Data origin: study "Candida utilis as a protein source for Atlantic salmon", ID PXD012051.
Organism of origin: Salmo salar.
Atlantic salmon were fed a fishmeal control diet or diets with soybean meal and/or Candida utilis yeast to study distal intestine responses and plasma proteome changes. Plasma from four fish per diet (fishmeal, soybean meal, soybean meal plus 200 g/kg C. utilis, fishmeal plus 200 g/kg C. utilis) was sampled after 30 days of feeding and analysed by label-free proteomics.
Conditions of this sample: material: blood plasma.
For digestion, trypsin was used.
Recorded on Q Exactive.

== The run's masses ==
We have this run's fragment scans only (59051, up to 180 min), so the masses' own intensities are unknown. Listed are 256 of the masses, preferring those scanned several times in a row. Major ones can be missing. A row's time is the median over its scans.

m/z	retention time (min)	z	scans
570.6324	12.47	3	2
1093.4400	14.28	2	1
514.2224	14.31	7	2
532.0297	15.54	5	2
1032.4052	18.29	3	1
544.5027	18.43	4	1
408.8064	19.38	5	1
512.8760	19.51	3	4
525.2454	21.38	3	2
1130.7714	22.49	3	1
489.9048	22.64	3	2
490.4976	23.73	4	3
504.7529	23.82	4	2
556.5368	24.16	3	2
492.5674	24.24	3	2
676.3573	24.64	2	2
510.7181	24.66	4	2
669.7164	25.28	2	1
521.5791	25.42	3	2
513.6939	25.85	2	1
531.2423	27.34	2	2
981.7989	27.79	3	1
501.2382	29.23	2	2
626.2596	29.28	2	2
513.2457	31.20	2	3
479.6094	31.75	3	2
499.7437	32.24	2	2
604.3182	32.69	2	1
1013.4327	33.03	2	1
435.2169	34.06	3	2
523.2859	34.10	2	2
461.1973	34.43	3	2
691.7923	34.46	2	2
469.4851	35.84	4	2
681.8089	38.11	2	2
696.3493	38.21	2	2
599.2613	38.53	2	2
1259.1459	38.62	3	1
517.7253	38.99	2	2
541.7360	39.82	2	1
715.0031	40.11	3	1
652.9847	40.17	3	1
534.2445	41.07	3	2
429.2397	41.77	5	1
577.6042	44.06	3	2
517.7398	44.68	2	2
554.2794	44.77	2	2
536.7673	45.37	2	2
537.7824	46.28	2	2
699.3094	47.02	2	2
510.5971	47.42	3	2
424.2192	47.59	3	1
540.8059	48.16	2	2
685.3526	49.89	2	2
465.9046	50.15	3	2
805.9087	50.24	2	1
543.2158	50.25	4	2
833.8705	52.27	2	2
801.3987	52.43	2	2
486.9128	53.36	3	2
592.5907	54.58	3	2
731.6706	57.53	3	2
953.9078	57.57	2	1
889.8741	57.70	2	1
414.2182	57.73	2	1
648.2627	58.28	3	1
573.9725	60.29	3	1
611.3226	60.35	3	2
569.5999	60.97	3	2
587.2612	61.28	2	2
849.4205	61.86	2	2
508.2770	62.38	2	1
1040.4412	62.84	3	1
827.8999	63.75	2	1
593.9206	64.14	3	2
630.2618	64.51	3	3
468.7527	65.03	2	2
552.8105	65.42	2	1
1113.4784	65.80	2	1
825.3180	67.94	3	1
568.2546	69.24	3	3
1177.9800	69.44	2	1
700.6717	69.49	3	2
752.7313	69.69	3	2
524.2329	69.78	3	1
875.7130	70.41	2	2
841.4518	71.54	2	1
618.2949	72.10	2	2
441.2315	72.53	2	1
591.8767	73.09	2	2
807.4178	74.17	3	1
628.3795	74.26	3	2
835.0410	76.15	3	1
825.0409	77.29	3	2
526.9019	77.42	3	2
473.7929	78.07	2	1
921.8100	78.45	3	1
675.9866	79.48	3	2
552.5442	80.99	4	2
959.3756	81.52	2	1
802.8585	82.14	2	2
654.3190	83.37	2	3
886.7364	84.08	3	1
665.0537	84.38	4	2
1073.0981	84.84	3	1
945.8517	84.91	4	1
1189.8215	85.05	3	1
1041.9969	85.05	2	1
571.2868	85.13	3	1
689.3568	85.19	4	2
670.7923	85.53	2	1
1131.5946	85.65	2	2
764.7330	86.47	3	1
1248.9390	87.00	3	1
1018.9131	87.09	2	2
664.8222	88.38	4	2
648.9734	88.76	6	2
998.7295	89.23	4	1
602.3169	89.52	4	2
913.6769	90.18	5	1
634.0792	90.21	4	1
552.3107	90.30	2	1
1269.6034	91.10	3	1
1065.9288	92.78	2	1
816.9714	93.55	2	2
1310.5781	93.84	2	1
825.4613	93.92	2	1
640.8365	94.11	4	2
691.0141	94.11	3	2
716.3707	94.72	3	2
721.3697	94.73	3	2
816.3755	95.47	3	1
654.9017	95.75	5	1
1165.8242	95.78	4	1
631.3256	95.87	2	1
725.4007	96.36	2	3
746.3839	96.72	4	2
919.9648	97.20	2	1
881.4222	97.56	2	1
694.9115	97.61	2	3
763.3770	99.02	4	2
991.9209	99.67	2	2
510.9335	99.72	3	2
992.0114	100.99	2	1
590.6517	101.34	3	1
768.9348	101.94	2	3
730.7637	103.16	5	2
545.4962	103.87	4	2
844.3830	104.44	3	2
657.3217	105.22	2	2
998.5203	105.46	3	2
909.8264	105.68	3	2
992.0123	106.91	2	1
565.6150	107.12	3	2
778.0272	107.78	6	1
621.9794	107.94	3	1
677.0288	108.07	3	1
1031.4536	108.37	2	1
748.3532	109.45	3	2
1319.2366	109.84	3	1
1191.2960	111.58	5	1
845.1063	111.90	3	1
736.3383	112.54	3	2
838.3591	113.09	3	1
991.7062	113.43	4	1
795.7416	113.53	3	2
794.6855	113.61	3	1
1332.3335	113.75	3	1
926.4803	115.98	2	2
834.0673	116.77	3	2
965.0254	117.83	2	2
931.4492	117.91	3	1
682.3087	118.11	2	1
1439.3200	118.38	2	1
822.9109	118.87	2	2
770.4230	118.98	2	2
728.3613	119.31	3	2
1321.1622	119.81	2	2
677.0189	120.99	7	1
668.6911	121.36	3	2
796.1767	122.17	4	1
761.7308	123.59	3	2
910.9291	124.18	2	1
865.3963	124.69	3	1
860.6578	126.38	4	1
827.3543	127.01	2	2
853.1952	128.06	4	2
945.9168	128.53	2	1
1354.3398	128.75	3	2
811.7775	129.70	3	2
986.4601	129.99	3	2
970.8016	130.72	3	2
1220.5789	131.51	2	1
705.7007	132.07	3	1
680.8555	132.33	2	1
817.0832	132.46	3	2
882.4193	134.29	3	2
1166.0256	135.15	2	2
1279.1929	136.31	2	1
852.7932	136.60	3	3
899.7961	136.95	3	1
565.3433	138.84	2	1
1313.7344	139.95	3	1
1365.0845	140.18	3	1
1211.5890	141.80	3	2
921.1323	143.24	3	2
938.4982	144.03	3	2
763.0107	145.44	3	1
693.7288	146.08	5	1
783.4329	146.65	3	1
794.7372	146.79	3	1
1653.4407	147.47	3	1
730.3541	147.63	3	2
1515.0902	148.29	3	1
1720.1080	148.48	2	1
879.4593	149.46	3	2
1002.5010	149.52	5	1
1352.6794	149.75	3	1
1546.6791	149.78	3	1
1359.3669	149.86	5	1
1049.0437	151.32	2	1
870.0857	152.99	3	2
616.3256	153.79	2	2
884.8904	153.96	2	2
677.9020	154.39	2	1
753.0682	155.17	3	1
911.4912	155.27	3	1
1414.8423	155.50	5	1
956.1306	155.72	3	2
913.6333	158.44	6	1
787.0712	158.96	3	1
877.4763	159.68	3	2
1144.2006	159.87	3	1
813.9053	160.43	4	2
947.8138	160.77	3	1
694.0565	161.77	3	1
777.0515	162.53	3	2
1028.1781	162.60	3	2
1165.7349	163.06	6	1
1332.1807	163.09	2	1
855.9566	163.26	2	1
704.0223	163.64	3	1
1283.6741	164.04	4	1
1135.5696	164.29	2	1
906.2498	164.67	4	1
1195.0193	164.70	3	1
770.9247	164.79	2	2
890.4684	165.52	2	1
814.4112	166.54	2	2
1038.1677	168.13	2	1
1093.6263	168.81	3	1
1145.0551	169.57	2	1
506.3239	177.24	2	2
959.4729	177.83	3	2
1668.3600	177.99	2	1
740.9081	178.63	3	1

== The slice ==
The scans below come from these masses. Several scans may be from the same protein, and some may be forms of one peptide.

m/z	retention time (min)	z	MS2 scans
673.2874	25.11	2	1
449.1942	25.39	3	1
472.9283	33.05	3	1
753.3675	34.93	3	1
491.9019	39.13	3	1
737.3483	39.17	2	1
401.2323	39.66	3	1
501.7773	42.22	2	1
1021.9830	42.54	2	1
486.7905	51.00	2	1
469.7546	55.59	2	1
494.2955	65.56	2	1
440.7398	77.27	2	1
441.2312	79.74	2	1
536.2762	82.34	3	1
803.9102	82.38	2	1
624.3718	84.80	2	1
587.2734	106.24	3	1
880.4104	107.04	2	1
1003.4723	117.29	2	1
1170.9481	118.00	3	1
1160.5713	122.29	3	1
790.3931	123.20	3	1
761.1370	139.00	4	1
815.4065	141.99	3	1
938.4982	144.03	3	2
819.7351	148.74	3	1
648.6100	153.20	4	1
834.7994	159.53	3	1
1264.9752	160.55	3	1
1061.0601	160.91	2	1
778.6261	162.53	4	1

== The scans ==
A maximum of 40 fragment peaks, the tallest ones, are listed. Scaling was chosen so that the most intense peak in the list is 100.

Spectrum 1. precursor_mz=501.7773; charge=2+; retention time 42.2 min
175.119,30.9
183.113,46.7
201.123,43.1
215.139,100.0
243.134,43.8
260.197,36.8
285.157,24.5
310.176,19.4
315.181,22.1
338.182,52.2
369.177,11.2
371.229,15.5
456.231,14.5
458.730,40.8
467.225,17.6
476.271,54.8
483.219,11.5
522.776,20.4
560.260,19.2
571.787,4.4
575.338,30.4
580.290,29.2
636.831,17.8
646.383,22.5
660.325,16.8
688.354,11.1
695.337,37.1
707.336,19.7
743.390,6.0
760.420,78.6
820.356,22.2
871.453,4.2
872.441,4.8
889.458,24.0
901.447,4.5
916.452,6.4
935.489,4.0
Assigned peaks: a2 = 215.139, b2 = 243.134, y2 = 260.197, NAV internal = 285.157, y6-NH3 2+ = 315.181, y3-H2O = 371.229, y4 = 476.271, y5 = 575.338, y6 = 646.383, y7-NH3 = 743.390, y7 = 760.420, y8-H2O = 871.453, y8-NH3 = 872.441, y8 = 889.458
Putative peptide: IENAVSELK
Chance of being right: 0.50
Other possibilities: LENAVSELK, probability 0.50
These differ only by I and L, which have the same mass.
Source protein: Apolipoprotein B-100 isoform X1 (apobb.1, A0A1S3M8X5)

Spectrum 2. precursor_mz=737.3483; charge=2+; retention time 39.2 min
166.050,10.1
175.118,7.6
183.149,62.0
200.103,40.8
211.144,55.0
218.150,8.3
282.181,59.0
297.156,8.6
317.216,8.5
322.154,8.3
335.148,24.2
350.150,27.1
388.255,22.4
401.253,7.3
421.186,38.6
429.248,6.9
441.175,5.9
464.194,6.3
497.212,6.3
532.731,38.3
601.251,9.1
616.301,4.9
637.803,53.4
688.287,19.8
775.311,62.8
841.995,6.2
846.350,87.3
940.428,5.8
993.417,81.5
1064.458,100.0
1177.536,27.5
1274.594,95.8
Assigned peaks: y1 = 175.118, PL-CO internal = 183.149, b2 = 200.103, PL internal = 211.144, PLA internal = 282.181, b3 = 297.156, y2 = 335.148, PLAF internal = 429.248, SSHE internal = 441.175, y3 = 464.194, y8 2+ = 497.212, y9 2+ = 532.731, y4 = 601.251, y11 2+ = 637.803, y5 = 688.287, y6 = 775.311, y7 = 846.350, y8 = 993.417, y9 = 1064.458, y10 = 1177.536, y11 = 1274.594
Putative peptide: AQPLAFASSHEC(cam)R
Chance of being right: 0.99
Source protein: Apolipoprotein B-100 isoform X1 (apobb.1, A0A1S3M8X5)

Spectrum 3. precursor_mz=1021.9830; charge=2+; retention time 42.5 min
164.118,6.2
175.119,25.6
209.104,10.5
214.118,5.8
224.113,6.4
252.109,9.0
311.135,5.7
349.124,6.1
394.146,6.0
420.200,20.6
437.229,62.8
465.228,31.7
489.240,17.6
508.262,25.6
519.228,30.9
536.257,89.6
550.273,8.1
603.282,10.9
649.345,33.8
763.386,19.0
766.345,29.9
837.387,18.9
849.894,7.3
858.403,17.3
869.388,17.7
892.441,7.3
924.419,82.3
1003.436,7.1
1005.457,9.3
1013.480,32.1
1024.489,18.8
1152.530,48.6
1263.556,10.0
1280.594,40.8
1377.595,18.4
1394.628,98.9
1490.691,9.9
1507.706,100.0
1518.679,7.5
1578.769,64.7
Assigned peaks: y1 = 175.119, HA internal = 209.104, b2 = 214.118, NH-CO internal = 224.113, NH internal = 252.109, b3-NH3 = 311.135, a4 = 437.229, b4 = 465.228, y4 = 489.240, a5 = 508.262, b5-NH3 = 519.228, b5 = 536.257, y5 = 603.282, b6 = 649.345, b7 = 763.386, y6 = 766.345, y7 = 837.387, y15-NH3 2+ = 849.894, y15 2+ = 858.403, y8 = 924.419, y9-H2O = 1005.457, prec-NH3 2+ = 1013.480, y10 = 1152.530, y11-NH3 = 1263.556, y11 = 1280.594, y12-NH3 = 1377.595, y12 = 1394.628, y13-NH3 = 1490.691, y13 = 1507.706, y14 = 1578.769
Putative peptide: VNNHALNQEVSAYNNAER
Chance of being right: 0.99
Source protein: Apolipoprotein B-100 isoform X1 (apobb.1, A0A1S3M8X5)

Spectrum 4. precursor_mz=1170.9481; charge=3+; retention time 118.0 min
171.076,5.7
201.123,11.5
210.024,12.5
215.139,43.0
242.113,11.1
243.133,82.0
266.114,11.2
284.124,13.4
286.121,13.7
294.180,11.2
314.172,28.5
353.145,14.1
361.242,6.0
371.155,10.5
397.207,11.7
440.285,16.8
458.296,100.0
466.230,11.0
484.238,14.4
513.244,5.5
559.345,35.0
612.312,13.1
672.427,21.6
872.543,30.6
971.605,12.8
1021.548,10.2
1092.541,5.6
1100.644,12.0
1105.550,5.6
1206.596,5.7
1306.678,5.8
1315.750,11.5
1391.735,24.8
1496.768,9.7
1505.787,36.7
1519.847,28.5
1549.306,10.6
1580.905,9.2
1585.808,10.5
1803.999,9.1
Assigned peaks: SI internal = 201.123, a2 = 215.139, b2 = 243.133, PMG internal = 286.121, b3 = 314.172, y3 = 361.242, b4-H2O = 397.207, y4-H2O = 440.285, y4 = 458.296, b5-H2O = 484.238, PMGLN internal = 513.244, y5 = 559.345, PMGLNV internal = 612.312, y6 = 672.427, y8 = 872.543, y9 = 971.605, y19 2+ = 1021.548, y10 = 1100.644, y12 = 1315.750, y28-NH3 2+ = 1496.768, y14 = 1519.847, y17 = 1803.999
Putative peptide: IEATSPMGLNVNLEHTGQVGFNTEVSILTPTLK
Chance of being right: 0.90
Source protein: Apolipoprotein B-100 isoform X1 (apobb.1, A0A1S3M8X5)

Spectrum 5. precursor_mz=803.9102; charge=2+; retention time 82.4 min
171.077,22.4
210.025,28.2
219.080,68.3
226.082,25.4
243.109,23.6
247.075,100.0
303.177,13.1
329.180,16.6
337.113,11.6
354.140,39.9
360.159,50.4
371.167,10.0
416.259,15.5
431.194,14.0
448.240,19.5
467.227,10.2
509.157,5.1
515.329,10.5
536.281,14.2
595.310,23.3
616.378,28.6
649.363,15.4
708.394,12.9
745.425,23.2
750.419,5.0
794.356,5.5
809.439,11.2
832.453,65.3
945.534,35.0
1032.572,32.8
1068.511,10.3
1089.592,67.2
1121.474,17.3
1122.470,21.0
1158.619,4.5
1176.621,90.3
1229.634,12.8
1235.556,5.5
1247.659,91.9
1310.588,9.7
Assigned peaks: a2 = 219.080, b2 = 247.075, y2 = 303.177, IASG internal = 329.180, b3 = 360.159, y3 = 416.259, b4 = 431.194, y4 = 515.329, y5 = 616.378, y6 = 745.425, y7 = 832.453, y8 = 945.534, y9 = 1032.572, y10 = 1089.592, y11-H2O = 1158.619, y11 = 1176.621, y12-H2O = 1229.634, y12 = 1247.659
Putative peptide: DMIASGSLSETVIQR
Chance of being right: 0.99
Source protein: Apolipoprotein B-100 isoform X1 (apobb.1, A0A1S3M8X5)

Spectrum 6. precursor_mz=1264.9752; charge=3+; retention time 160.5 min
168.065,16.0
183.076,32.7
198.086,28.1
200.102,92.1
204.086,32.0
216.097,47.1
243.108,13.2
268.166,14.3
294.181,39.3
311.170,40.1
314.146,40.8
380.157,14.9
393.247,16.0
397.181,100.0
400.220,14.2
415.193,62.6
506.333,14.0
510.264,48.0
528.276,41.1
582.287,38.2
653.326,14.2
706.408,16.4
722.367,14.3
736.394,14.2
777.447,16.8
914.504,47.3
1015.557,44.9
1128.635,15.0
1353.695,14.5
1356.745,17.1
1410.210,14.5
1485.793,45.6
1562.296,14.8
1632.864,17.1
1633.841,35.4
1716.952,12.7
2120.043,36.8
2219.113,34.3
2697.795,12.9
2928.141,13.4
Assigned peaks: b2-NH3 = 183.076, NT-H2O internal = 198.086, b2 = 200.102, NT internal = 216.097, QN internal = 243.108, y2 = 294.181, b3 = 314.146, y3 = 393.247, b4-H2O = 397.181, NTIA internal = 400.220, b4 = 415.193, y4 = 506.333, b5-H2O = 510.264, b5 = 528.276, b6-NH3 = 582.287, b7-NH3 = 653.326, y6 = 706.408, y7 = 777.447, y8 = 914.504, y9 = 1015.557, y10 = 1128.635, y12 = 1356.745, y13 = 1485.793, y29 2+ = 1562.296, y14 = 1632.864, y19 = 2120.043, y20 = 2219.113
Putative peptide: AQNTIAASFANGELSVVSNTNAFEDILTHAAELVFK
Chance of being right: 0.99
Source protein: Apolipoprotein B-100 isoform X1 (apobb.1, A0A1S3M8X5)

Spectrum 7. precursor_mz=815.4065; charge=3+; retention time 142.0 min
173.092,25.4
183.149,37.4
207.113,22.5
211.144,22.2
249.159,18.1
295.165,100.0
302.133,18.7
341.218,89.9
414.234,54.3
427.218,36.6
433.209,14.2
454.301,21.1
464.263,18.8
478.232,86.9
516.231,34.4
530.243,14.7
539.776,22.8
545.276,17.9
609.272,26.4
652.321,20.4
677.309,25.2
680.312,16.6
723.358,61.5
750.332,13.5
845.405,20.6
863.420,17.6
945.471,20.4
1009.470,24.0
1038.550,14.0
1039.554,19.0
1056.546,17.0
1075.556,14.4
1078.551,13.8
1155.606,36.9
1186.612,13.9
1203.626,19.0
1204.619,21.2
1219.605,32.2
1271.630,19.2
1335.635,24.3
Assigned peaks: b2 = 173.092, b3 = 302.133, y4-CH4SO = 414.234, PLTD internal = 427.218, PSFT internal = 433.209, y4 = 478.232, b5 = 530.243, y5-CH4SO = 545.276, y5 = 609.272, b6 = 677.309, y6 = 680.312, y9-CH4SO = 945.471, y9 = 1009.470, y11-CH4SO = 1155.606, y11 = 1219.605
Putative peptide: TAELDFPSFTIPLTDLAMPSM(ox)K picked at isotope +3
Chance of being right: 0.85
Source protein: Apolipoprotein B-100 isoform X1 (apobb.1, A0A1S3M8X5)

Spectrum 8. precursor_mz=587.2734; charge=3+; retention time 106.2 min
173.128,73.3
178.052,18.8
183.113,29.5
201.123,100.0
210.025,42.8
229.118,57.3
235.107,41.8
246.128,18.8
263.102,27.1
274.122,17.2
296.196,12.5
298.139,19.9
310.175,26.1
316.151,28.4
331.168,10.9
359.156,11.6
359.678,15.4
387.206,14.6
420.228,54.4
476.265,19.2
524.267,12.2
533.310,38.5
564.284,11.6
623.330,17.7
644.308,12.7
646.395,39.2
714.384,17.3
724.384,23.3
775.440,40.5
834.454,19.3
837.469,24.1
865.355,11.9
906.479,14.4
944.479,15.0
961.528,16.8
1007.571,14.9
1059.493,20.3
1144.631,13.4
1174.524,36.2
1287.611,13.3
Assigned peaks: a2 = 235.107, b2 = 263.102, DVT-H2O internal = 298.139, DVT internal = 316.151, LLC(cam) internal = 387.206, y3 = 420.228, y4 = 533.310, y5 = 646.395, y6 = 775.440, y7 = 906.479
Putative peptide: FDVTGSC(cam)SMELLC(cam)IK
Chance of being right: 0.90
Source protein: Apolipoprotein B-100 isoform X1 (apobb.1, A0A1S3M8X5)

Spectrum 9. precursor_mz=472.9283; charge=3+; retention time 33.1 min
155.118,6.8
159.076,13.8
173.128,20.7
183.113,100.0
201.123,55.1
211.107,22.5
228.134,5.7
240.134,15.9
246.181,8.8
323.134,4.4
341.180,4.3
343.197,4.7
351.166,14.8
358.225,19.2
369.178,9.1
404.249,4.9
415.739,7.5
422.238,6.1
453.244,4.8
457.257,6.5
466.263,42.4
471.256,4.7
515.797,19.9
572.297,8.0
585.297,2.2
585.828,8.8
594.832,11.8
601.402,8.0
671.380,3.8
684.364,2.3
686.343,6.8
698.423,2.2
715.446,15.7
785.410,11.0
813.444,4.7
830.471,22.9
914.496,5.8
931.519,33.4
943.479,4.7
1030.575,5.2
Assigned peaks: GT internal = 159.076, a2 = 201.123, b2-H2O = 211.107, IN internal = 228.134, y2 = 246.181, y3-NH3 = 343.197, y6 2+ = 358.225, b4-H2O = 369.178, y7 2+ = 415.739, y8-H2O 2+ = 457.257, y8 2+ = 466.263, DNKI internal = 471.256, y9 2+ = 515.797, y11-H2O 2+ = 585.828, y11 2+ = 594.832, y5 = 601.402, y6-NH3 = 698.423, y6 = 715.446, y7-NH3 = 813.444, y7 = 830.471, y8-NH3 = 914.496, y8 = 931.519
Putative peptide: EVGTVTDNKINVK
Chance of being right: 0.99
Source protein: Apolipoprotein B-100 isoform X1 (apobb.1, A0A1S3M8X5)

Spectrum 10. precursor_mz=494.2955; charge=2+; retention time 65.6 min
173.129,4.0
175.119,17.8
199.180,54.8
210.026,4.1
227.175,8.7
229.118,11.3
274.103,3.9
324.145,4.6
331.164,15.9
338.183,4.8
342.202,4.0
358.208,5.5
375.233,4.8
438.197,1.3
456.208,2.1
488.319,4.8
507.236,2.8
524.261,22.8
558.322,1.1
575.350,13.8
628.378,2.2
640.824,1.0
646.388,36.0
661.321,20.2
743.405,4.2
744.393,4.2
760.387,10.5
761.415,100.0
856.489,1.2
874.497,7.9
Assigned peaks: y1 = 175.119, a2 = 199.180, b2 = 227.175, ID internal = 229.118, DAS internal = 274.103, b3 = 342.202, y3-NH3 = 358.208, y3 = 375.233, y4 = 488.319, y5-NH3 = 558.322, y5 = 575.350, y6-H2O = 628.378, y6 = 646.388, y7-H2O = 743.405, y7-NH3 = 744.393, y7 = 761.415, y8-H2O = 856.489, y8 = 874.497
Putative peptide: LIDASISIR
Chance of being right: 0.99
Source protein: Apolipoprotein B-100 isoform X1 (apobb.1, A0A1S3M8X5)

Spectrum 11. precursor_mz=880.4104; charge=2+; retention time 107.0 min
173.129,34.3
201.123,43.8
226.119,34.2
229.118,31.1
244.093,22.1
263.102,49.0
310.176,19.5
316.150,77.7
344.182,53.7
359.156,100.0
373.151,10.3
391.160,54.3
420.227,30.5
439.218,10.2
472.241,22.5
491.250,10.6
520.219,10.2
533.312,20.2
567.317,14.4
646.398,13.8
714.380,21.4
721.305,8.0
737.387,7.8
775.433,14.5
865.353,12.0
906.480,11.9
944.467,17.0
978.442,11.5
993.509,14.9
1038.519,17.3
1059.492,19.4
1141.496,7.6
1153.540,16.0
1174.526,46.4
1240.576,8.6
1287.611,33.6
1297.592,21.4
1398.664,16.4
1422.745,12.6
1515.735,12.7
The same neutral mass as scan 8, at another charge. Shared peaks include scan 8's b2, y3, y4, y5, y6 and y7.
Assigned peaks: b2 = 263.102, DVT internal = 316.150, y3 = 420.227, y4 = 533.312, y5 = 646.398, y6 = 775.433, y7 = 906.480, y8 = 993.509, y9 = 1153.540, y10 = 1240.576, y11 = 1297.592
Putative peptide: FDVTGSC(cam)SMELLC(cam)IK
Chance of being right: 0.99
Source protein: Apolipoprotein B-100 isoform X1 (apobb.1, A0A1S3M8X5)

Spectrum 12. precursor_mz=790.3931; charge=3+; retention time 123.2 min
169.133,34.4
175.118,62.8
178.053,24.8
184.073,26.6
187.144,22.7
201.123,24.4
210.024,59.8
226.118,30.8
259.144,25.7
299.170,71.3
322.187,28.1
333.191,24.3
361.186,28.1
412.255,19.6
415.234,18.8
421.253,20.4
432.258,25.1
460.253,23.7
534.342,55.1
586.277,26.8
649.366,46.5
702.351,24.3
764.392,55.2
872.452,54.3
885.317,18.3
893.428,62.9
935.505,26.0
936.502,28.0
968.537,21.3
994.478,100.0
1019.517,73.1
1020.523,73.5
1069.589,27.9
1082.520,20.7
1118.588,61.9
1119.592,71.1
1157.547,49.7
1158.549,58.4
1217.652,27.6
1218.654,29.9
Assigned peaks: y1 = 175.118, LNA internal = 299.170, y2 = 322.187, y3 = 421.253, y4 = 534.342, y5 = 649.366, y6 = 764.392, y7 = 893.428, y8 = 994.478, b11-NH3 = 1082.520, y9 = 1157.547, y9 M+1 = 1158.549
Putative peptide: SPIFNLNANAGLYTEDDLVFR
Chance of being right: 0.90
Source protein: Apolipoprotein B-100 isoform X1 (apobb.1, A0A1S3M8X5)

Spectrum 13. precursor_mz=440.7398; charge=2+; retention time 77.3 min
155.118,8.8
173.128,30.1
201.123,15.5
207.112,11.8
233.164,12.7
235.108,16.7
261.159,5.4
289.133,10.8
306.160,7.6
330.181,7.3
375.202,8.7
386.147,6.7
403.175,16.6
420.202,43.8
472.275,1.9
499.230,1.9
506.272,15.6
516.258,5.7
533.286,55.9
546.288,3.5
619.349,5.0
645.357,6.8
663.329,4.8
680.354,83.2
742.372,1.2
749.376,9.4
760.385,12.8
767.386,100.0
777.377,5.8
Assigned peaks: a2 = 173.128, b2 = 201.123, SF-CO internal = 207.112, FL-CO internal = 233.164, SF internal = 235.108, FL internal = 261.159, y2-NH3 = 289.133, y2 = 306.160, b3-H2O = 330.181, FLN internal = 375.202, y3-NH3 = 403.175, y3 = 420.202, y4-NH3 = 516.258, y4 = 533.286, y5-NH3 = 663.329, y5 = 680.354, y6-H2O = 749.376, y6 = 767.386
Putative peptide: LSFLNMR
Chance of being right: 0.99
Source protein: Apolipoprotein B-100 isoform X1 (apobb.1, A0A1S3M8X5)

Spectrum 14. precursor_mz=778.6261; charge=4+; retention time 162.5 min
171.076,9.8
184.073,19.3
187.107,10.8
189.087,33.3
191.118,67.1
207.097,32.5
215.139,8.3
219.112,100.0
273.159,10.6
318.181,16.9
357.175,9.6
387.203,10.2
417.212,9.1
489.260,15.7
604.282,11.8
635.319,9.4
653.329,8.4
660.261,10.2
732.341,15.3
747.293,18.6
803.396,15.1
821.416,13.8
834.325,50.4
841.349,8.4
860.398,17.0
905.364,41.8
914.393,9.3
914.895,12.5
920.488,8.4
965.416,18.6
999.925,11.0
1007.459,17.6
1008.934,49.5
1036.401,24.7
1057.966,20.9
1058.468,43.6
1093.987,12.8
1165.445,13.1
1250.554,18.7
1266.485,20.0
Assigned peaks: y3 = 489.260, y4 = 604.282, y5 = 732.341, y6 = 860.398, y7 = 1007.459, y9 = 1250.554
Putative peptide: NC(cam)ITSLNLEAYVEQLIDQFQQDWQR
Chance of being right: 0.90
Source protein: Apolipoprotein B-100 isoform X1 (apobb.1, A0A1S3M8X5)

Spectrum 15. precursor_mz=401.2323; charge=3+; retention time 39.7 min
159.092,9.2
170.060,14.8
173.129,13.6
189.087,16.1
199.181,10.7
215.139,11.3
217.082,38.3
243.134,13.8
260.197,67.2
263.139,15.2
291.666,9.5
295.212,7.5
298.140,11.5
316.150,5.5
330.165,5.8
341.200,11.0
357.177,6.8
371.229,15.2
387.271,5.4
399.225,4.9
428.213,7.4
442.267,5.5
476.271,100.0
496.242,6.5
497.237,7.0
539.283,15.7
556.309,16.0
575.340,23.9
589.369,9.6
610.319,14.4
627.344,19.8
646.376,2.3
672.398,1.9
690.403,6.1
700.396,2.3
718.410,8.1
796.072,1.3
Assigned peaks: SE-CO internal = 189.087, IE-CO internal = 215.139, SE internal = 217.082, IE internal = 243.134, y2 = 260.197, b3-H2O = 295.212, VSE-H2O internal = 298.140, VSE internal = 316.150, SEL internal = 330.165, IEN internal = 357.177, y3-H2O = 371.229, IENA internal = 428.213, b4 = 442.267, y4 = 476.271, b5-NH3 = 539.283, b5 = 556.309, y5 = 575.340, b6-NH3 = 610.319, b6 = 627.344, y6 = 646.376
Putative peptide: AKIENAVSELK
Chance of being right: 0.50
Other possibilities: AKLENAVSELK, probability 0.50
These differ only by I and L, which have the same mass.
Source protein: Apolipoprotein B-100 isoform X1 (apobb.1, A0A1S3M8X5)

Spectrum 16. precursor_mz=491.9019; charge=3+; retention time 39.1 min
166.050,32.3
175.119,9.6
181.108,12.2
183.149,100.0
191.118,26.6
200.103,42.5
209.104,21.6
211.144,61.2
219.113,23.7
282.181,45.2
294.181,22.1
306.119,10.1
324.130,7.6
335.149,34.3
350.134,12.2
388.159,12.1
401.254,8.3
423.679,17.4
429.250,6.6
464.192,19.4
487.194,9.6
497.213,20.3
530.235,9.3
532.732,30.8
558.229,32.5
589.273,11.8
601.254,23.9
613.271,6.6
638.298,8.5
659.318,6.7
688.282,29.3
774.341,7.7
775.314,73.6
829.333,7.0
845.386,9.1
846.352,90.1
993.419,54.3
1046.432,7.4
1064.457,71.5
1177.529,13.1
Same neutral mass as scan 2, in a different charge state and at about the same time. Shared peaks include that scan's y4, y5, y6, y7, y8, y8 2+, y9 and y9 2+.
Assigned peaks: y1 = 175.119, PL-CO internal = 183.149, AF-CO internal = 191.118, b2 = 200.103, PL internal = 211.144, AF internal = 219.113, PLA internal = 282.181, y2 = 335.149, y6 2+ = 388.159, y7 2+ = 423.679, PLAF internal = 429.250, y3 = 464.192, y8 2+ = 497.213, y9 2+ = 532.732, y10 2+ = 589.273, y4 = 601.254, y5 = 688.282, y6 = 775.314, y7 = 846.352, y8 = 993.419, y9 = 1064.457
Putative peptide: AQPLAFASSHEC(cam)R
Chance of being right: 0.99
Source protein: Apolipoprotein B-100 isoform X1 (apobb.1, A0A1S3M8X5)

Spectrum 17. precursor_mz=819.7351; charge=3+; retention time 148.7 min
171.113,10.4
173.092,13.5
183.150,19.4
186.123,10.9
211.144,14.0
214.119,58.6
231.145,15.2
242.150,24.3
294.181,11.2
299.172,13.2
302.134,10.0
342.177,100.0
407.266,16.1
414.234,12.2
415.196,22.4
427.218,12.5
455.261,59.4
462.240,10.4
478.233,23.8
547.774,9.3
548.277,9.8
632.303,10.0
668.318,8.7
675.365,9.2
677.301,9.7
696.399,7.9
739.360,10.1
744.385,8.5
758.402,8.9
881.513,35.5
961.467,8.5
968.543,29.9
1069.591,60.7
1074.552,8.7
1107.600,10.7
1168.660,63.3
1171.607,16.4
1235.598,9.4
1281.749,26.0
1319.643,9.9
Assigned peaks: b2 = 173.092, b3 = 302.134, y4-CH4SO = 414.234, y4 = 478.233, y6-CH4SO = 632.303, b6 = 677.301, y9-CH4SO = 961.467, y10-CH4SO = 1074.552, y11-CH4SO = 1171.607, y11 = 1235.598, b12 = 1319.643
Putative peptide: TAELDFPSFTIPLTDLAM(ox)PSM(ox)K
Chance of being right: 0.90
Source protein: Apolipoprotein B-100 isoform X1 (apobb.1, A0A1S3M8X5)

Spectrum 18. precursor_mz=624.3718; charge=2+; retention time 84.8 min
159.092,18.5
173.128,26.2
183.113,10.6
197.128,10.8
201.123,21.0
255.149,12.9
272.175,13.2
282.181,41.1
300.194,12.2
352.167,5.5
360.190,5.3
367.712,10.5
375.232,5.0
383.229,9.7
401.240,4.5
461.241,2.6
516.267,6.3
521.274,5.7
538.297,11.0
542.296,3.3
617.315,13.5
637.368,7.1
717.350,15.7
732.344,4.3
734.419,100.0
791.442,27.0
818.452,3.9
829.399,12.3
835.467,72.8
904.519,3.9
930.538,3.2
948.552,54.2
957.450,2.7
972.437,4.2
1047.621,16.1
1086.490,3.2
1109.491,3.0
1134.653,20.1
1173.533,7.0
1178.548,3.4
Assigned peaks: a2 = 173.128, b2-H2O = 183.113, PV internal = 197.128, b2 = 201.123, b3-H2O = 282.181, b3 = 300.194, PVY internal = 360.190, y6 2+ = 367.712, y3 = 375.232, SVIT internal = 401.240, TPVY internal = 461.241, y4-NH3 = 521.274, y4 = 538.297, y5 = 637.368, y6 = 734.419, y7 = 835.467, y8-H2O = 930.538, y8 = 948.552, y9 = 1047.621, y10 = 1134.653
Putative peptide: ISVITPVYSIR
Chance of being right: 0.99
Source protein: Apolipoprotein B-100 isoform X1 (apobb.1, A0A1S3M8X5)

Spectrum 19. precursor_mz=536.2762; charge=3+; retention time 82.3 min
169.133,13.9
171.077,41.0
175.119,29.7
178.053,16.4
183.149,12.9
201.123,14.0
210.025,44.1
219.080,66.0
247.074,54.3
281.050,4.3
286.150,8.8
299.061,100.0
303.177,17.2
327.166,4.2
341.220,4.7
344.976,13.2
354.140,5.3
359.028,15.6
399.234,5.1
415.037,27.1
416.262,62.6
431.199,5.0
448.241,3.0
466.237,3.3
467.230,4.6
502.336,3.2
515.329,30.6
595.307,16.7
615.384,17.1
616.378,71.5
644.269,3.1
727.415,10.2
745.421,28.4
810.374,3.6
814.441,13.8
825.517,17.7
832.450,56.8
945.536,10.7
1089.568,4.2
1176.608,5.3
The same neutral mass as scan 5, at another charge and at about the same time. Recurring here: scan 5's b4, y2, y3, y4, y5, y6, y7 and y8.
Assigned peaks: y1 = 175.119, SL internal = 201.123, a2 = 219.080, b2 = 247.074, y2-NH3 = 286.150, y2 = 303.177, VIQ internal = 341.220, y3-NH3 = 399.234, y3 = 416.262, b4 = 431.199, y4 = 515.329, y5 = 616.378, b7-H2O = 644.269, y6-H2O = 727.415, y6 = 745.421, y7-H2O = 814.441, y7 = 832.450, y8 = 945.536
Putative peptide: DMIASGSLSETVIQR
Chance of being right: 0.99
Source protein: Apolipoprotein B-100 isoform X1 (apobb.1, A0A1S3M8X5)

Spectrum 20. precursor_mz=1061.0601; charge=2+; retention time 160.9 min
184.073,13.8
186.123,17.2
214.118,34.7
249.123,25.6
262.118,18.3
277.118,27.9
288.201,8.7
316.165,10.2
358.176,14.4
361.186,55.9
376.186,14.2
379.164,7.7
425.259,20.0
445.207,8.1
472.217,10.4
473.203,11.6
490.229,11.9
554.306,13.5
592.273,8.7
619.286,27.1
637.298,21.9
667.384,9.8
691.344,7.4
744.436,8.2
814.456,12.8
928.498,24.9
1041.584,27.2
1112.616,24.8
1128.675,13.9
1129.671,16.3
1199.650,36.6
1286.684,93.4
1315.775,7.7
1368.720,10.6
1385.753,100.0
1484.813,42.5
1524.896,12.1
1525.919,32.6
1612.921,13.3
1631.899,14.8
Assigned peaks: VN-CO internal = 186.123, VN internal = 214.118, a2 = 249.123, NF internal = 262.118, b2 = 277.118, y2 = 288.201, b3-H2O = 358.176, FVN internal = 361.186, b3 = 376.186, y3 = 425.259, b4-H2O = 472.217, b4-NH3 = 473.203, b4 = 490.229, y4 = 554.306, b5-H2O = 619.286, b5 = 637.298, y5 = 667.384, y6 = 814.456, y7 = 928.498, y8 = 1041.584, y9 = 1112.616, y10 = 1199.650, y11 = 1286.684, y12-NH3 = 1368.720, y12 = 1385.753, y13 = 1484.813, y14 = 1631.899
Putative peptide: EFVNFVVSSALNFIEHLR
Chance of being right: 0.99
Source protein: Apolipoprotein B-100 isoform X1 (apobb.1, A0A1S3M8X5)

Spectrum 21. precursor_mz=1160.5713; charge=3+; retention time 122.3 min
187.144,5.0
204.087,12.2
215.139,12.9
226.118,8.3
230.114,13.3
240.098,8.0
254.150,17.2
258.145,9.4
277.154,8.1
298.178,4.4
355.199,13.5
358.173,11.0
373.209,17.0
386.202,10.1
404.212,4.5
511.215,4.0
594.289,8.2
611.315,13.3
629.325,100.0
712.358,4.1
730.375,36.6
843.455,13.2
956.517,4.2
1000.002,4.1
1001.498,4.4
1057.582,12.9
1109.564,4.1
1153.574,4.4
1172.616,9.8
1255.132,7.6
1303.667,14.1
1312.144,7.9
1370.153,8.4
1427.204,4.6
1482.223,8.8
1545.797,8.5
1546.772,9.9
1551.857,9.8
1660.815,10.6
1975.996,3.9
Assigned peaks: IT-CO internal = 187.144, IT internal = 215.139, PQ internal = 226.118, TQ internal = 230.114, b3-H2O = 254.150, y2-NH3 = 258.145, b4-H2O = 355.199, TQQ internal = 358.173, b4 = 373.209, y3-H2O = 386.202, y3 = 404.212, b6-H2O = 611.315, b6 = 629.325, y6-H2O = 712.358, y6 = 730.375, y7 = 843.455, y9 = 1057.582, y19 2+ = 1109.564, y10 = 1172.616, y22 2+ = 1255.132, y11 = 1303.667, y23 2+ = 1312.144, y13 = 1545.797, y14 = 1660.815, y17 = 1975.996
Putative peptide: ASITQQLDNGFSLETTLDNKMDTLLTPQEQK
Chance of being right: 0.90
Source protein: Apolipoprotein B-100 isoform X1 (apobb.1, A0A1S3M8X5)

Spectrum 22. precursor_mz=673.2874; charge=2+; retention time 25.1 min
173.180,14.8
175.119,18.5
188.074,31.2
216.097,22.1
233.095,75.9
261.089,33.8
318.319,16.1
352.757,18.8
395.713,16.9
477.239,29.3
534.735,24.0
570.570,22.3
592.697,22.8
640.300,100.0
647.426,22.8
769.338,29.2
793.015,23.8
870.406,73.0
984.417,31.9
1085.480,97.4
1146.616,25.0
Assigned peaks: y1 = 175.119, TN internal = 216.097, a2 = 233.095, b2 = 261.089, y4 = 477.239, y9-NH3 2+ = 534.735, y5 = 640.300, y6 = 769.338, y9 = 1085.480
Putative peptide: METNTEYSTNR
Chance of being right: 0.99
Source protein: Apolipoprotein B-100 isoform X1 (apobb.1, A0A1S3M8X5)

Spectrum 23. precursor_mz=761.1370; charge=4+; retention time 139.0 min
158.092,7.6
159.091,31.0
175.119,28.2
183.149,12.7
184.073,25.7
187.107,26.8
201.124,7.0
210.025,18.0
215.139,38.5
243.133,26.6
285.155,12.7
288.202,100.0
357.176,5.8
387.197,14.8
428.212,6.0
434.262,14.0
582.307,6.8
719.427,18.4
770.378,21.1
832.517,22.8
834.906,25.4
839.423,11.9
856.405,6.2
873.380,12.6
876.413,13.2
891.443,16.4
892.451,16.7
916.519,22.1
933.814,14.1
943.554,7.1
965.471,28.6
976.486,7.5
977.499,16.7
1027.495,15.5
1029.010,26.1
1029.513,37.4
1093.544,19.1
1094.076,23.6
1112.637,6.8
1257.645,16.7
Assigned peaks: y1-NH3 = 158.092, y1 = 175.119, VS internal = 187.107, a2 = 215.139, b2 = 243.133, NAV internal = 285.155, y2 = 288.202, b3 = 357.176, b4 = 428.212, y9 2+ = 582.307, y12 2+ = 770.378, y13 2+ = 834.906, y14 2+ = 891.443, y24 3+ = 976.486, y16 2+ = 1029.010, y16 2+ M+1 = 1029.513, y20 2+ = 1257.645
Putative peptide: LENAVSELKQFIENFDRTQFVEDLR picked at isotope +1
Chance of being right: 0.45
Other possibilities: LENAVSELKQ(deam)FIENFDRTQFVEDLR, probability 0.35
The 1 Da shift has two readings: isotope or deamidation.
Source protein: Apolipoprotein B-100 isoform X1 (apobb.1, A0A1S3M8X5), if the peptide is right

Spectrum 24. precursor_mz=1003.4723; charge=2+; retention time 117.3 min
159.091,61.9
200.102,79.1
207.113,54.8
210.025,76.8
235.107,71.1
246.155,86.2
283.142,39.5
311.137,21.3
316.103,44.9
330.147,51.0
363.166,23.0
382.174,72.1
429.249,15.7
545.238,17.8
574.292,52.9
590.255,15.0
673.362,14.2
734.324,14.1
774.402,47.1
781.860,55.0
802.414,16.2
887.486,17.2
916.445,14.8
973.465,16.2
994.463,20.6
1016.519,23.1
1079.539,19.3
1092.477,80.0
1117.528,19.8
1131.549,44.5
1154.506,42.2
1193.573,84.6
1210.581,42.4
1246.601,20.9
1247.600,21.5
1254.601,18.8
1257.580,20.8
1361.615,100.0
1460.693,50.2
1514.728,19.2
Assigned peaks: a2 = 207.113, b2 = 235.107, y2 = 246.155, FY-CO internal = 283.142, FY internal = 311.137, b3 = 382.174, b4 = 545.238, y5 = 574.292, y6 = 673.362, y7 = 774.402, y8 = 887.486, prec-NH3 2+ = 994.463, y9 = 1016.519, y10 = 1131.549, y11 = 1246.601, y11 M+1 = 1247.600, y12 = 1361.615, y13 = 1460.693
Putative peptide: SFFYVDDDELTVNVDAR picked at isotope +1
Chance of being right: 0.90
Source protein: LOW QUALITY PROTEIN: complement C3 (LOC106586139, A0A1S3PMF1)

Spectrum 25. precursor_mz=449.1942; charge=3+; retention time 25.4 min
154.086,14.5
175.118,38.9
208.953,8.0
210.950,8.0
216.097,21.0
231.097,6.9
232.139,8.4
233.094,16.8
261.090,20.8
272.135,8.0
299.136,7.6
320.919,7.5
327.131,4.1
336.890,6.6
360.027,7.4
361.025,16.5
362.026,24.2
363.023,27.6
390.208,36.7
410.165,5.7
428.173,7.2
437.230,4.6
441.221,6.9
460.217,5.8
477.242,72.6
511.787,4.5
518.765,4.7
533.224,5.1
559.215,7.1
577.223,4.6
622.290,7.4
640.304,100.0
The same neutral mass as scan 22, at another charge and at about the same time. Recurring here: scan 22's b2, y1, y4 and y5.
Assigned peaks: y1 = 175.118, TN internal = 216.097, ET internal = 231.097, a2 = 233.094, b2 = 261.090, y2-NH3 = 272.135, y3 = 390.208, y4-NH3 = 460.217, y4 = 477.242, b5-H2O = 559.215, b5 = 577.223, y5-H2O = 622.290, y5 = 640.304
Putative peptide: METNTEYSTNR
Chance of being right: 0.99
Source protein: Apolipoprotein B-100 isoform X1 (apobb.1, A0A1S3M8X5)

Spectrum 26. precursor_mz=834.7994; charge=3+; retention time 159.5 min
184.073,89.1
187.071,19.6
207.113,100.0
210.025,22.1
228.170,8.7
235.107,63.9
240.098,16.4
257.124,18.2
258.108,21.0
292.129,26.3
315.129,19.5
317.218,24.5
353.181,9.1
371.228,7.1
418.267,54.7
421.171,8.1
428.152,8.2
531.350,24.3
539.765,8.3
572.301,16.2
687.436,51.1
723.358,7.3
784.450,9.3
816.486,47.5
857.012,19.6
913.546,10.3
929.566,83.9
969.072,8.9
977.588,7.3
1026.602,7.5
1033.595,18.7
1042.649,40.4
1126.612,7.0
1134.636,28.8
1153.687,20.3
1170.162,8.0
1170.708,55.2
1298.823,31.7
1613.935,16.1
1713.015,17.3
Assigned peaks: GE internal = 187.071, a2 = 207.113, VK internal = 228.170, b2 = 235.107, EQ-H2O internal = 240.098, QQ internal = 257.124, EQ internal = 258.108, b3 = 292.129, GEQ internal = 315.129, y3 = 317.218, GVIT internal = 371.228, y4 = 418.267, b4 = 421.171, y5 = 531.350, y7 = 687.436, y8 = 816.486, y16 2+ = 857.012, y17 2+ = 913.546, y9 = 929.566, y18-NH3 2+ = 969.072, y18 2+ = 977.588, y10 = 1042.649, y21 2+ = 1134.636, y11-NH3 = 1153.687, y22 2+ = 1170.162, y11 = 1170.708, y15 = 1613.935, y16 = 1713.015
Putative peptide: YAGEQQIVSEVKQIIEGVITGLK
Chance of being right: 0.99
Source protein: Apolipoprotein B-100 isoform X1 (apobb.1, A0A1S3M8X5)

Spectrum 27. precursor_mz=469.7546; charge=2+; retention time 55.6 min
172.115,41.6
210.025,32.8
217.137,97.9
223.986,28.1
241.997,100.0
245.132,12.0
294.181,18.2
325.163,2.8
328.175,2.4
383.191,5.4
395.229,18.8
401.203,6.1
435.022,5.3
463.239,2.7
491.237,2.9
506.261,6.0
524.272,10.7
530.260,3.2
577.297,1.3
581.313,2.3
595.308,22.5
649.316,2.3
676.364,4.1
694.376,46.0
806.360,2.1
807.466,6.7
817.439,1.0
Assigned peaks: a2 = 217.137, b2 = 245.132, y2 = 294.181, y3 = 395.229, VAET internal = 401.203, y4-H2O = 506.261, y4 = 524.272, y5-H2O = 577.297, y5 = 595.308, y6-H2O = 676.364, y6 = 694.376, y7 = 807.466
Putative peptide: MIVAETFK
Chance of being right: 0.99
Source protein: Apolipoprotein B-100 isoform X1 (apobb.1, A0A1S3M8X5)

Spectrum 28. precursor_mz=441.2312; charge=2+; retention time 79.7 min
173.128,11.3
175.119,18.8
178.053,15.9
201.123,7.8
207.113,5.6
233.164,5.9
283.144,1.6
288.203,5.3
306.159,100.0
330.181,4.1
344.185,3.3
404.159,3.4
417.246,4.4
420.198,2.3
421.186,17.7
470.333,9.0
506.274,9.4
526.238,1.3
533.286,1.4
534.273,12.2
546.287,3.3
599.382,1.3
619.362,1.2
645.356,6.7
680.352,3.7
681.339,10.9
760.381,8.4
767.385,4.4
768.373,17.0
Against scan 13, the neutral mass is about 0.98 Da heavier. The peaks in common include scan 13's b2 and y2. Shifted by that mass: scan 13's y3 to 421.186, y4 to 534.273, y5 to 681.339, y6 to 768.373.
Assigned peaks: a2 = 173.128, y1 = 175.119, b2 = 201.123, y2 = 306.159, b3-H2O = 330.181, y3-NH3 = 404.159, y3 = 421.186, y4 = 534.273, y5 = 681.339, y6 = 768.373
Putative peptide: LSFLN(deam)MR
Chance of being right: 0.99
Source protein: Apolipoprotein B-100 isoform X1 (apobb.1, A0A1S3M8X5)

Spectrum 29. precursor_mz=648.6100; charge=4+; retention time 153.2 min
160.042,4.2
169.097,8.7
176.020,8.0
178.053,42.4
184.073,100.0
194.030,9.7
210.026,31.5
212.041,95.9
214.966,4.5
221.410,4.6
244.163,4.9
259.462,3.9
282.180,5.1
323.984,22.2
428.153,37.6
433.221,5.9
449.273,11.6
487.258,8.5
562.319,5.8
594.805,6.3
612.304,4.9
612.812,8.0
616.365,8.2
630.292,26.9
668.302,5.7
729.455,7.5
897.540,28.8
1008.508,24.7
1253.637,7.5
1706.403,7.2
Assigned peaks: y8 2+ = 449.273, y5 = 616.365, b6 = 668.302, y6 = 729.455, y8 = 897.540, b9 = 1008.508
Putative peptide: NTDSHLINLPFLESLPAILENIK
Chance of being right: 0.60
Source protein: Apolipoprotein B-100 isoform X1 (apobb.1, A0A1S3M8X5), if the peptide is right

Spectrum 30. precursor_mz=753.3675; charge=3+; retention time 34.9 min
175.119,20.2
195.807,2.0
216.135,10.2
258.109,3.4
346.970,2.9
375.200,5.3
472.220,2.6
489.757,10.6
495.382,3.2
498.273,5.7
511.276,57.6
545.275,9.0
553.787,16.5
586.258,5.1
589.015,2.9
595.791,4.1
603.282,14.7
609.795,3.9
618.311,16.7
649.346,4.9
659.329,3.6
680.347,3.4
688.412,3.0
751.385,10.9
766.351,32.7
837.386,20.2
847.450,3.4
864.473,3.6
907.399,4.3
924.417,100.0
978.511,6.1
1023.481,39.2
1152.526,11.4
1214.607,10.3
Compared with scan 3, the neutral mass is about 215.13 Da heavier. Recurring here: scan 3's y1, y5, y6, y7, y8 and y10. Shifted by that mass: that scan's b4 to 680.347 (b6 here), b5 to 751.385 (b7 here), b6 to 864.473 (b8 here), b7 to 978.511 (b9 here).
Assigned peaks: y1 = 175.119, b2 = 216.135, QE internal = 258.109, y3 = 375.200, y4-NH3 = 472.220, b9 2+ = 489.757, b10-NH3 2+ = 545.275, b10 2+ = 553.787, y5-NH3 = 586.258, y5 = 603.282, b11-NH3 2+ = 609.795, b11 2+ = 618.311, b12-NH3 2+ = 659.329, b6 = 680.347, b7 = 751.385, y6 = 766.351, y7 = 837.386, b8-NH3 = 847.450, b8 = 864.473, y8-NH3 = 907.399, y8 = 924.417, b9 = 978.511, y9 = 1023.481, y10 = 1152.526
Putative peptide: SKVNNHALNQEVSAYNNAER
Chance of being right: 0.99
Source protein: Apolipoprotein B-100 isoform X1 (apobb.1, A0A1S3M8X5)

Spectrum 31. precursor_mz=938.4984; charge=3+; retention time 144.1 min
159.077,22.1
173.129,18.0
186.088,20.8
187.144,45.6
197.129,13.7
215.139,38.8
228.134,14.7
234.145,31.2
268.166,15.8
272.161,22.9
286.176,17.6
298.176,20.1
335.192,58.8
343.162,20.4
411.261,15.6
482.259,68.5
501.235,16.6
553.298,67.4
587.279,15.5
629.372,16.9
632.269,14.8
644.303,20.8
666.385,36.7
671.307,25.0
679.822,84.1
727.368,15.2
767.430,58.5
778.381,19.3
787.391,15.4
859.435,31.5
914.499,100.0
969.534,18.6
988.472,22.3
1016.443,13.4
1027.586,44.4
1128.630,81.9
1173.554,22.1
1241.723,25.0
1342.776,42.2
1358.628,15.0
Assigned peaks: b2 = 159.077, NA internal = 186.088, LT-CO internal = 187.144, LT-H2O internal = 197.129, LT internal = 215.139, LN internal = 228.134, y2 = 234.145, ALT-H2O internal = 268.166, b3 = 272.161, ALT internal = 286.176, y3 = 335.192, LND internal = 343.162, y4 = 482.259, b5 = 501.235, y5 = 553.298, b11 2+ = 587.279, b6 = 632.269, b12 2+ = 644.303, y6 = 666.385, b13-NH3 2+ = 671.307, b13 2+ = 679.822, b14-H2O 2+ = 727.368, y7 = 767.430, b15-NH3 2+ = 778.381, b8 = 859.435, y8 = 914.499, b9 = 988.472, y9 = 1027.586, y10 = 1128.630, b11 = 1173.554, y11 = 1241.723, y12 = 1342.776, b13 = 1358.628
Putative peptide: SALNDMKVENANALTITLFTLAFTSK
Chance of being right: 0.99
Source protein: Apolipoprotein B-100 isoform X1 (apobb.1, A0A1S3M8X5)

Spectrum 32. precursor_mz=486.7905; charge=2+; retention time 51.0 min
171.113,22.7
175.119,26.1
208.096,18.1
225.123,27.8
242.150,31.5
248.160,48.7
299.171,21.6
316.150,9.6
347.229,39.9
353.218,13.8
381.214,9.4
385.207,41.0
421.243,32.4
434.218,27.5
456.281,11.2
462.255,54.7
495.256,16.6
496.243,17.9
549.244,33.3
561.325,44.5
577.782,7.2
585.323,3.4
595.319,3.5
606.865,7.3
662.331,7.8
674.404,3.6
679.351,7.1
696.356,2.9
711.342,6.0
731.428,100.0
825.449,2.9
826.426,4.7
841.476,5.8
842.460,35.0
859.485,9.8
Assigned peaks: GI internal = 171.113, b2-NH3 = 225.123, b2 = 242.150, y2 = 248.160, b3 = 299.171, DVT internal = 316.150, y3 = 347.229, GIVD internal = 385.207, y8-H2O 2+ = 421.243, y4 = 462.255, y5 = 561.325, y6 = 674.404, y7 = 731.428, y8-H2O = 841.476, y8-NH3 = 842.460, y8 = 859.485
Putative peptide: IQGIVDVTK
Chance of being right: 0.99
Source protein: Apolipoprotein B-100 isoform X1 (apobb.1, A0A1S3M8X5)

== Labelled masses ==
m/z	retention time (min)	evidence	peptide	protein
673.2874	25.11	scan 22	METNTEYSTNR	apobb.1
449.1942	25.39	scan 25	METNTEYSTNR	apobb.1
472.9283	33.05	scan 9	EVGTVTDNKINVK	apobb.1
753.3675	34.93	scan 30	SKVNNHALNQEVSAYNNAER	apobb.1
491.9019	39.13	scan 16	AQPLAFASSHEC(cam)R	apobb.1
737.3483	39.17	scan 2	AQPLAFASSHEC(cam)R	apobb.1
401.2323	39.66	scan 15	AKIENAVSELK (I or L uncertain)	apobb.1
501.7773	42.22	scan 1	IENAVSELK (I or L uncertain)	apobb.1
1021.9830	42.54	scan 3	VNNHALNQEVSAYNNAER	apobb.1
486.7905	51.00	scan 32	IQGIVDVTK	apobb.1
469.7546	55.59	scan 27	MIVAETFK	apobb.1
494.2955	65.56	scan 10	LIDASISIR	apobb.1
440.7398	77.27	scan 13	LSFLNMR	apobb.1
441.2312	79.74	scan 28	LSFLN(deam)MR	apobb.1
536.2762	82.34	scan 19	DMIASGSLSETVIQR	apobb.1
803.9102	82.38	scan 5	DMIASGSLSETVIQR	apobb.1
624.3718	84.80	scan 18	ISVITPVYSIR	apobb.1
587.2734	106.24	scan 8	FDVTGSC(cam)SMELLC(cam)IK	apobb.1
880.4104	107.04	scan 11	FDVTGSC(cam)SMELLC(cam)IK	apobb.1
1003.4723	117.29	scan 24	SFFYVDDDELTVNVDAR picked at isotope +1	LOW QUALITY PROTEIN: complement C3 (A0A1S3PMF1)
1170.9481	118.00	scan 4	IEATSPMGLNVNLEHTGQVGFNTEVSILTPTLK	apobb.1
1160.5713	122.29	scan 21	ASITQQLDNGFSLETTLDNKMDTLLTPQEQK	apobb.1
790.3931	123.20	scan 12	SPIFNLNANAGLYTEDDLVFR	apobb.1
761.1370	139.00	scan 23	LENAVSELKQFIENFDRTQFVEDLR picked at isotope +1 (only a guess)	apobb.1, if the peptide is right
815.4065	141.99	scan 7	TAELDFPSFTIPLTDLAMPSM(ox)K picked at isotope +3	apobb.1
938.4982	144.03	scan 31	SALNDMKVENANALTITLFTLAFTSK	apobb.1
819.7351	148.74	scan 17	TAELDFPSFTIPLTDLAM(ox)PSM(ox)K	apobb.1
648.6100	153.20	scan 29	NTDSHLINLPFLESLPAILENIK (uncertain)	apobb.1, if the peptide is right
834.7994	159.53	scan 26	YAGEQQIVSEVKQIIEGVITGLK	apobb.1
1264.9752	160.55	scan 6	AQNTIAASFANGELSVVSNTNAFEDILTHAAELVFK	apobb.1
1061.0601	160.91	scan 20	EFVNFVVSSALNFIEHLR	apobb.1
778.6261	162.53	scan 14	NC(cam)ITSLNLEAYVEQLIDQFQQDWQR	apobb.1

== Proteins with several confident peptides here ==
- Scans 1, 2, 3, 4, 5, 6, 7, 8, 9, 10, 11, 12, 13, 14, 15, 16, 17, 18, 19, 20, 21, 22, 25, 26, 27, 28, 30, 31 and 32: 23 peptides of Apolipoprotein B-100 isoform X1 (apobb.1, A0A1S3M8X5). These scans cover residues 1345-1359, 1386-1407, 1412-1444, 1494-1529, 1563-1573, 1650-1675, 1841-1884, 1891-1910, 2053-2076, 2132-2142, 2159-2183, 2335-2352, 2427-2471, 2603-2613, 2664-2671, 2975-2981 and 3034-3054 of its 3630 residues. Scans 23 and 29 may belong here too.